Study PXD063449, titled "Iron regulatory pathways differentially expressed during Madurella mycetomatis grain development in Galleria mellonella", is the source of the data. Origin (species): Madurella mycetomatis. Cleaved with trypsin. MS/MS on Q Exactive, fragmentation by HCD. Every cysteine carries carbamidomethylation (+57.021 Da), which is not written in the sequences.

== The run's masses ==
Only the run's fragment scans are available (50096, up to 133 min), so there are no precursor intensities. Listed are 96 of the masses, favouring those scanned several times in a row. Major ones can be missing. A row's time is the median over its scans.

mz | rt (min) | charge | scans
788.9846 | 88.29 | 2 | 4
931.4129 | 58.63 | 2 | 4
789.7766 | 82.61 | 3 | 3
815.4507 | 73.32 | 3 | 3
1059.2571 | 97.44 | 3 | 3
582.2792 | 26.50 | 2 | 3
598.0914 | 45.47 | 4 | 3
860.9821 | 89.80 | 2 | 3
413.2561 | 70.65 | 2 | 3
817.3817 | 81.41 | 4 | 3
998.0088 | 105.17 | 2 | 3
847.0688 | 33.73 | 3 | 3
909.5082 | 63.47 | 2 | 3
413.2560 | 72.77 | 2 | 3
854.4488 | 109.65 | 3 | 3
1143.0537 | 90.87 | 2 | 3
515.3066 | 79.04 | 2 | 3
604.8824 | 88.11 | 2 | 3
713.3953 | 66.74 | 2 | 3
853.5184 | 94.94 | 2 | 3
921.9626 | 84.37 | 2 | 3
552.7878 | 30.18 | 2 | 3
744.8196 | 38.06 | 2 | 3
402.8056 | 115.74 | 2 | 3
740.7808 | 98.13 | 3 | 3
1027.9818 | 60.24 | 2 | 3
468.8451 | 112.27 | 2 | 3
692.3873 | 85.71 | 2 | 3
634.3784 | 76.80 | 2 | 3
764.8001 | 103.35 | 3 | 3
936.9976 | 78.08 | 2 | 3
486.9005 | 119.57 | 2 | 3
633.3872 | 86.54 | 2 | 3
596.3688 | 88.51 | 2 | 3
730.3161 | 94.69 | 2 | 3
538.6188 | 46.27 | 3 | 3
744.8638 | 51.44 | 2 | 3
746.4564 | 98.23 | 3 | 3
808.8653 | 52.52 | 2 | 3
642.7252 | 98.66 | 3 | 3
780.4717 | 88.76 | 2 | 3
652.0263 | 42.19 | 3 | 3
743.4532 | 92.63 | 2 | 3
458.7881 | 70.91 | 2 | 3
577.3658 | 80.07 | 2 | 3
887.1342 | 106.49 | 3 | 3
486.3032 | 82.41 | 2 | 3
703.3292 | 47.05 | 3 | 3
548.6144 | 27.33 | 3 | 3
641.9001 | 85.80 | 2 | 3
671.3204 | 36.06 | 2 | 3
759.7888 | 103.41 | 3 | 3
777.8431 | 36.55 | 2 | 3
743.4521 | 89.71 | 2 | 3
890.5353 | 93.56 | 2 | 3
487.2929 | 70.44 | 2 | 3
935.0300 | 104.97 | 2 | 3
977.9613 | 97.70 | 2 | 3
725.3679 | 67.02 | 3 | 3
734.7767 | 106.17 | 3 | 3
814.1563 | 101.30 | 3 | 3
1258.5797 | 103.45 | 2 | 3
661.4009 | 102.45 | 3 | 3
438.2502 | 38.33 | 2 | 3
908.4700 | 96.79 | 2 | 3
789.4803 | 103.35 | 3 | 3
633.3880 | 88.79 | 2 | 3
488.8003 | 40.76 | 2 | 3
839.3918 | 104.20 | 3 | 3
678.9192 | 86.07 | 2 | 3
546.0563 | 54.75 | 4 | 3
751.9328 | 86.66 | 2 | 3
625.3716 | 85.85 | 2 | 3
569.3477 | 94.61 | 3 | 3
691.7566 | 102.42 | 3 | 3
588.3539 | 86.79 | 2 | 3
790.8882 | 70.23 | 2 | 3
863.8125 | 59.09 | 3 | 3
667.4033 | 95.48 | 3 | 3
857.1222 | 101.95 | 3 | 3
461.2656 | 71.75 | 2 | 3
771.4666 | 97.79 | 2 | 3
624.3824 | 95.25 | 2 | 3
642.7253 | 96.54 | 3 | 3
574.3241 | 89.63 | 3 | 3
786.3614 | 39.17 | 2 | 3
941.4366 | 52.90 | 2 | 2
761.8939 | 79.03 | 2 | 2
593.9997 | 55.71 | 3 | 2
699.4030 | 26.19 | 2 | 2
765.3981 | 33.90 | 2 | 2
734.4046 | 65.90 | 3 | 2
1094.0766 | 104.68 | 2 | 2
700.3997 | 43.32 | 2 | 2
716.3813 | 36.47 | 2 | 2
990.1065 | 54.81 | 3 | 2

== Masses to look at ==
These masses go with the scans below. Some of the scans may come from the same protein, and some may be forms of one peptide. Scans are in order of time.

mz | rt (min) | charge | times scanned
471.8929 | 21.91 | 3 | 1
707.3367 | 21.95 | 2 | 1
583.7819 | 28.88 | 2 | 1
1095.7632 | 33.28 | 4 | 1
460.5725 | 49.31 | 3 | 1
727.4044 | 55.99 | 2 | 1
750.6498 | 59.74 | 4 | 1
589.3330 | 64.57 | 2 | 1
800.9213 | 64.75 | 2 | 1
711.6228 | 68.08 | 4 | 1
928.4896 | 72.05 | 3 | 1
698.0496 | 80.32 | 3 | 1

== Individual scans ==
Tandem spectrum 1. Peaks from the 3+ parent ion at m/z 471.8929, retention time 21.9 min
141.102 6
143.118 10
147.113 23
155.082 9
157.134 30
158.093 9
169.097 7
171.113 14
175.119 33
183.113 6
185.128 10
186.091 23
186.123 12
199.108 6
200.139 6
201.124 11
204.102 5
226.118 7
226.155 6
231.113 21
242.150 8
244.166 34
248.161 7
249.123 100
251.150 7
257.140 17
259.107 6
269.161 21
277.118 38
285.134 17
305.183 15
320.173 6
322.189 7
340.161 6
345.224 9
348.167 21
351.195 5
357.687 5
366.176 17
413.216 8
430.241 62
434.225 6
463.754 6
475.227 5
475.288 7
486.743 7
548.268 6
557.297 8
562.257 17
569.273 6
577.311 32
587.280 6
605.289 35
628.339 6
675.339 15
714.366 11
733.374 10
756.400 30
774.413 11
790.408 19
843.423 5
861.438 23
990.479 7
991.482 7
Possible sequences:
#1 FEFEAGKGNEGTK 99%
Assigned peaks:
147.113	y1
248.161	y2
249.123	a2
259.107	b2-H2O
277.118	b2
305.183	y3
434.225	y4
486.743	y10-H2O++
548.268	y5
569.273	y11++
587.280	y6-H2O
605.289	y6
790.408	y8
843.423	y9-H2O
861.438	y9
990.479	y10
991.482	y10 13C
Apparently also in the isolation window: EVHFPTGR, 2+, precursor 471.74. Ions: y1 175.119, b3 366.176, y4 430.241, y5 577.311, y6 714.366

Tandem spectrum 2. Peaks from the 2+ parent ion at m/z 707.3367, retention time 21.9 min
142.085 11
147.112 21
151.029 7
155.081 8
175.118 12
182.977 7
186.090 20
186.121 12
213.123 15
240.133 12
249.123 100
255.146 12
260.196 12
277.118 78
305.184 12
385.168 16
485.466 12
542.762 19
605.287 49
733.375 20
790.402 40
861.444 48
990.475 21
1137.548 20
The same neutral mass as scan 1, at another charge and at about the same time. Shared peaks include that scan's b2, y1, y3, y6, y8, y9 and y10.
Possible sequences:
#1 FEFEAGKGNEGTK 99%
Assigned peaks:
147.112	y1
186.121	int(GK)
249.123	a2
277.118	b2
305.184	y3
605.287	y6
733.375	y7
790.402	y8
861.444	y9
990.475	y10
1137.548	y11

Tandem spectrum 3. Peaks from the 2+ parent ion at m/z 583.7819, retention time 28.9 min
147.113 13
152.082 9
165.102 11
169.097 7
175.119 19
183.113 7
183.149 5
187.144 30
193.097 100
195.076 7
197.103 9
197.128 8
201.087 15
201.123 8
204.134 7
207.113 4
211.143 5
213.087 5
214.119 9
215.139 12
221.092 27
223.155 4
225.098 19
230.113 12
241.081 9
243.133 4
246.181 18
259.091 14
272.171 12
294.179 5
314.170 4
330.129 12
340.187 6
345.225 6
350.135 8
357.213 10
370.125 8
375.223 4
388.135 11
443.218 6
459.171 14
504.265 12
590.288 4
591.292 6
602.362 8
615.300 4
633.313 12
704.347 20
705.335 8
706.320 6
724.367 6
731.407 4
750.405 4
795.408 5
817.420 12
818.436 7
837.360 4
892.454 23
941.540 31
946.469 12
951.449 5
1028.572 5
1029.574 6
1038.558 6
Possible sequences:
#1 GYELAEEEVK 99%
Assigned peaks:
147.113	y1
193.097	a2
221.092	b2
246.181	y2
314.170	int(ELA)
330.129	int(AEE)
350.135	b3
357.213	y3-H2O
370.125	int(EEE-H2O)
375.223	y3
388.135	int(EEE)
459.171	int(AEEE)
504.265	y4
615.300	y5-H2O
633.313	y5
704.347	y6
817.420	y7
946.469	y8

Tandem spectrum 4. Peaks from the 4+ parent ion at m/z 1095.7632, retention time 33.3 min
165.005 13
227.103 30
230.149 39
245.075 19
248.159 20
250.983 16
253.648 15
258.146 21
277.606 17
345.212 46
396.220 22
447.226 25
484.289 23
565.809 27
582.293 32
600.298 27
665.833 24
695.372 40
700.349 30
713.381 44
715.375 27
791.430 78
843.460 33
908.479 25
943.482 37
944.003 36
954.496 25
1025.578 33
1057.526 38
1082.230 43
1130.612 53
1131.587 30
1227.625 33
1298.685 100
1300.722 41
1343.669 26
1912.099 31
Possible sequences: no peptide assigned

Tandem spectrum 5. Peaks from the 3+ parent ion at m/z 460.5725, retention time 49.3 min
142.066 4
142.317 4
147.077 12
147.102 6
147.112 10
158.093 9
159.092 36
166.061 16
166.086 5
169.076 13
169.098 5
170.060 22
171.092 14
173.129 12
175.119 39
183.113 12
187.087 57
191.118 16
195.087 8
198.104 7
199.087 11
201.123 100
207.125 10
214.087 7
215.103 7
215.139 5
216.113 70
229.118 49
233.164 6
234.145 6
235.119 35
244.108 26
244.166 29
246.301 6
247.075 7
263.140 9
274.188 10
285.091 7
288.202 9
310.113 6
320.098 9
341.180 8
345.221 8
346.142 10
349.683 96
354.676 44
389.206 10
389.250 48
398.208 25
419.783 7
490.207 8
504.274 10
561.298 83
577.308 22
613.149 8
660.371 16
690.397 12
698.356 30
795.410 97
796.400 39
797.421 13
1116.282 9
Possible sequences:
#1 GWDLLPHGDTIR 99%
Assigned peaks:
158.093	y1-NH3
159.092	W immonium
175.119	y1
195.087	int(HG)
201.123	int(DL-CO)
207.125	int(PH-CO)
215.139	int(TI)
216.113	a2
229.118	int(DL)
235.119	int(PH)
244.108	b2
288.202	y2
310.113	int(HGD)
349.683	y6++
389.206	y7-H2O++
389.250	y3
398.208	y7++
504.274	y4
561.298	y5
698.356	y6
795.410	y7

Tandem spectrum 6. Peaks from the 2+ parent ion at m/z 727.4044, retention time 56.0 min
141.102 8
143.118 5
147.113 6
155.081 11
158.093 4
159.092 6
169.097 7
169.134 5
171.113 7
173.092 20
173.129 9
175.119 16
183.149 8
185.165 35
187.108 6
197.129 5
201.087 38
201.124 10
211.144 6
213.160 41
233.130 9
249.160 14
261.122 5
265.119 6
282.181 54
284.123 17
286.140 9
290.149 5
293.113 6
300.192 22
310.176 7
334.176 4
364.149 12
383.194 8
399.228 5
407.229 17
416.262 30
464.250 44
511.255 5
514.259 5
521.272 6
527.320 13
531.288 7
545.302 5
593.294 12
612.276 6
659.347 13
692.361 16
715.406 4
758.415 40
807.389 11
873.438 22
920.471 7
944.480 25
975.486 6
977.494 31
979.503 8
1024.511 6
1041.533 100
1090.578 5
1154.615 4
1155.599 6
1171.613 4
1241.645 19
Possible sequences:
#1 VLSLPADVQDQLR 99%
Assigned peaks:
141.102	int(PA-CO)
158.093	y1-NH3
169.097	int(PA)
173.129	int(LS-CO)
175.119	y1
183.149	int(LP-CO)
185.165	a2
201.124	int(LS)
211.144	int(LP)
213.160	b2
282.181	b3-H2O
284.123	int(PAD)
286.140	int(ADV)
300.192	b3
383.194	int(PADV)
416.262	y3
514.259	y4-NH3
521.272	y9++
531.288	y4
659.347	y5
758.415	y6
873.438	y7
944.480	y8
1024.511	y9-NH3
1041.533	y9
1154.615	y10
1241.645	y11

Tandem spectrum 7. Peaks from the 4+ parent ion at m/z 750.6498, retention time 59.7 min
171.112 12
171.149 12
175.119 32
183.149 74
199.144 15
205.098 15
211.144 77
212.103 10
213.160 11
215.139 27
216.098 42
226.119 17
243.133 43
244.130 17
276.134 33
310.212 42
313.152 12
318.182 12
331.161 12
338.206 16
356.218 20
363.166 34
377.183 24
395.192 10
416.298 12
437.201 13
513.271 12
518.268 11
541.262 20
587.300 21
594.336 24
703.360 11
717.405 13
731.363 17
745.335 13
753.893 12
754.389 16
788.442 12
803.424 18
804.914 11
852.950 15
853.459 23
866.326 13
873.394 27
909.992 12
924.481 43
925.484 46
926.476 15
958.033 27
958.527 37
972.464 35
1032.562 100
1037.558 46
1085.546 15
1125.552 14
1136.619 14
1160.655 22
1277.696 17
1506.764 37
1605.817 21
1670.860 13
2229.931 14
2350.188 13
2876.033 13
Possible sequences:
#1 SDKTPTDQVIPIVVGSSDKPFAWDLKR 99%
Assigned peaks:
175.119	y1
226.119	int(VGS-H2O)
244.130	int(VGS)
310.212	int(VIP)
313.152	b3-H2O
331.161	b3
416.298	y3
437.201	b8++
541.262	int(PTDQV)
717.405	y5
745.335	b7
753.893	y13++
754.389	y13++ 13C
788.442	y6
803.424	y14++
852.950	y15++
873.394	b8
958.033	y17++
958.527	y17++ 13C
972.464	b9
1032.562	y8
1085.546	b10
1160.655	y9
1506.764	y13

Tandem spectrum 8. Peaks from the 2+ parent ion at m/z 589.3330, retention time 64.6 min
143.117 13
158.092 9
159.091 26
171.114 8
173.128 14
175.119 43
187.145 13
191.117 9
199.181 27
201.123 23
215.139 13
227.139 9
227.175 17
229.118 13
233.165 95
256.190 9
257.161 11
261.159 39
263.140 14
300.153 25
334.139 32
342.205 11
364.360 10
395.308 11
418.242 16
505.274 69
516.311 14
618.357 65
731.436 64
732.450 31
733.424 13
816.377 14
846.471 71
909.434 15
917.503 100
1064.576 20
Possible sequences:
#1 LFADLLSGSVR 99%
Assigned peaks:
158.092	y1-NH3
173.128	int(LS-CO)
175.119	y1
199.181	int(LL-CO)
201.123	int(LS)
227.175	int(LL)
229.118	int(DL)
233.165	a2
257.161	y2-NH3
261.159	b2
300.153	int(ADL)
334.139	int(FAD)
342.205	int(DLL)
418.242	y4
505.274	y5
618.357	y6
731.436	y7
846.471	y8
917.503	y9
1064.576	y10

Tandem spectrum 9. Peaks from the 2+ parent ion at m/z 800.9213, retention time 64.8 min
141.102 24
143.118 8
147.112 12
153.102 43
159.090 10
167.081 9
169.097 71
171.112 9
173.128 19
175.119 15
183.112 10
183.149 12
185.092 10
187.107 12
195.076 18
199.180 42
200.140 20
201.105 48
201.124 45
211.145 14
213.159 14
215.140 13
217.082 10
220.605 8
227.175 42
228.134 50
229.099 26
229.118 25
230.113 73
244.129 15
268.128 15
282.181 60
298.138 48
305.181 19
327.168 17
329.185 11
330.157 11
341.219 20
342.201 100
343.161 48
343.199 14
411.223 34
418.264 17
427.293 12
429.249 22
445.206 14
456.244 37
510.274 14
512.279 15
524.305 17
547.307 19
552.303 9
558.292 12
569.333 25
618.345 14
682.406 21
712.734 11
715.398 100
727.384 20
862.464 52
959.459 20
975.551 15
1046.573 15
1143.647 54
Possible sequences:
#1 TQPMPAIFPAELTGK 99%
Assigned peaks:
147.112	y1
187.107	y2-NH3
230.113	b2
282.181	int(PAI)
298.138	int(PAE)
305.181	y3
327.168	b3
411.223	int(PAEL)
418.264	y4
429.249	int(PAIF)
445.206	int(FPAE)
510.274	int(PMPAI)
547.307	y5
618.345	y6
715.398	y7
862.464	y8
975.551	y9
1143.647	y11

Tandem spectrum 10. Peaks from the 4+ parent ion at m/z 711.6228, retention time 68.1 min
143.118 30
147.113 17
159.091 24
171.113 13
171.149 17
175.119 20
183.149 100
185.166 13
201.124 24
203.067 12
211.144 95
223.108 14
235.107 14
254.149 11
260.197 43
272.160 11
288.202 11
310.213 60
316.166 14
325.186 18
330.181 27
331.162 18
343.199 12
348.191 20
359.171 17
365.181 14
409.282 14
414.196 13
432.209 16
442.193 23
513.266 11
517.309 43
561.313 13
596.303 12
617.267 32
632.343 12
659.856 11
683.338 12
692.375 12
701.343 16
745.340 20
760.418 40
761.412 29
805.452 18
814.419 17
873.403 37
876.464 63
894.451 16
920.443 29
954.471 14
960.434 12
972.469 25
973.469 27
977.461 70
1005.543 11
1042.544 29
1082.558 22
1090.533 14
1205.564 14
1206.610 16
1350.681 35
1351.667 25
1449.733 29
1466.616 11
Compared with scan 7, this peptide measures about 156.11 Da lighter. Shared peaks include scan 7's b3, b7, b8 and b9. Moved by the same mass: that scan's y3 to 260.197 (y2 here), y6 to 632.343 (y5 here), y8 to 876.464 (y7 here), y13 to 1350.681 (y12 here).
Possible sequences:
#1 SDKTPTDQVIPIVVGSSDKPFAWDLK 99%
Assigned peaks:
147.113	y1
159.091	W immonium
203.067	b2
260.197	y2
310.213	int(VIP)
316.166	int(PFA)
331.162	b3
343.199	int(VVGS)
409.282	int(PIVV)
414.196	b4-H2O
432.209	b4
442.193	int(PTDQ)
561.313	y4
632.343	y5
745.340	b7
761.412	y6-H2O
873.403	b8
876.464	y7
954.471	b9-H2O
972.469	b9
973.469	b9 13C
1206.610	y10
1350.681	y12
1449.733	y13

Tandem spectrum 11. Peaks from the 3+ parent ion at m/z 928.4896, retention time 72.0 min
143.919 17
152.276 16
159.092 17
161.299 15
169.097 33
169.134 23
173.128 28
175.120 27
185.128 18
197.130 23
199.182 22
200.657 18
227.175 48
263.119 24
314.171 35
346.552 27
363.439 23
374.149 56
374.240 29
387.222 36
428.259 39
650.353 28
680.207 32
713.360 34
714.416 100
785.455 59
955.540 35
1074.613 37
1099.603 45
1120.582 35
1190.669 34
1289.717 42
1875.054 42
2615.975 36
Possible sequences:
#1 NMQPVSGGAGVSSLDAIVGSGIAPATAAGVK with an M+1 precursor 60%
Assigned peaks:
374.149	b3
374.240	y4
387.222	int(VSSL)
714.416	y8
785.455	y9
955.540	y11
1099.603	y13

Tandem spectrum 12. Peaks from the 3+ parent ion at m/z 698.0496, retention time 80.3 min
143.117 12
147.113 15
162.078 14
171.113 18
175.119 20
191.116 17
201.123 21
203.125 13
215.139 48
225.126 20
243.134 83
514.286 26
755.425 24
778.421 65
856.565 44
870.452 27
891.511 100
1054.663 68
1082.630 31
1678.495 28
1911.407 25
Possible sequences:
#1 DAQRPPILFALDGLAHVMK 90%
Assigned peaks:
147.113	y1
514.286	y4
755.425	y7
778.421	b7
870.452	y8
891.511	b8

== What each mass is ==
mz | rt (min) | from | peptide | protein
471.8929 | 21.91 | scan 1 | FEFEAGKGNEGTK | Uncharacterized protein (A0A175VVN0)
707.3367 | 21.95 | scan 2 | FEFEAGKGNEGTK | Uncharacterized protein (A0A175VVN0)
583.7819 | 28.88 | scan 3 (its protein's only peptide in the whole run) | GYELAEEEVK | DNA-directed RNA polymerases I, II, and III subunit RPABC1 (A0A175WF48) (rests on one peptide)
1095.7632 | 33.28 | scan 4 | no label | -
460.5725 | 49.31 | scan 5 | GWDLLPHGDTIR | Autophagy-related protein 27 (A0A175VRN9)
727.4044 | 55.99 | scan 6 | VLSLPADVQDQLR | Small ribosomal subunit protein mS29 (A0A175W4R9)
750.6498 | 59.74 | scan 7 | SDKTPTDQVIPIVVGSSDKPFAWDLKR | Autophagy-related protein 27 (A0A175VRN9)
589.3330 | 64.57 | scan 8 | LFADLLSGSVR | Small ribosomal subunit protein mS29 (A0A175W4R9)
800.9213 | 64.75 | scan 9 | TQPMPAIFPAELTGK | Uncharacterized protein (A0A175VVN0)
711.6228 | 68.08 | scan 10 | SDKTPTDQVIPIVVGSSDKPFAWDLK | Autophagy-related protein 27 (A0A175VRN9)
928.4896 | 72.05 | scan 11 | NMQPVSGGAGVSSLDAIVGSGIAPATAAGVK with an M+1 precursor (uncertain) | Uncharacterized protein (A0A175VVN0), if the peptide is right
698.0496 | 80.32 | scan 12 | DAQRPPILFALDGLAHVMK | Small ribosomal subunit protein mS29 (A0A175W4R9)

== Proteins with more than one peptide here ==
- Scans 1, 2 and 9: 2 peptides of Uncharacterized protein (MMYC01_202803, A0A175VVN0). These scans cover residues 35-47 and 140-154 of its 357 residues. Scan 11 may belong here too.
- Scans 5, 7 and 10: 3 peptides of Autophagy-related protein 27 (MMYC01_210332, A0A175VRN9). These scans cover residues 102-128 and 298-309 of its 338 residues.
- Scans 6, 8 and 12: 3 peptides of Small ribosomal subunit protein mS29 (MMYC01_204566, A0A175W4R9). These scans cover residues 122-134, 304-322 and 344-354 of its 474 residues.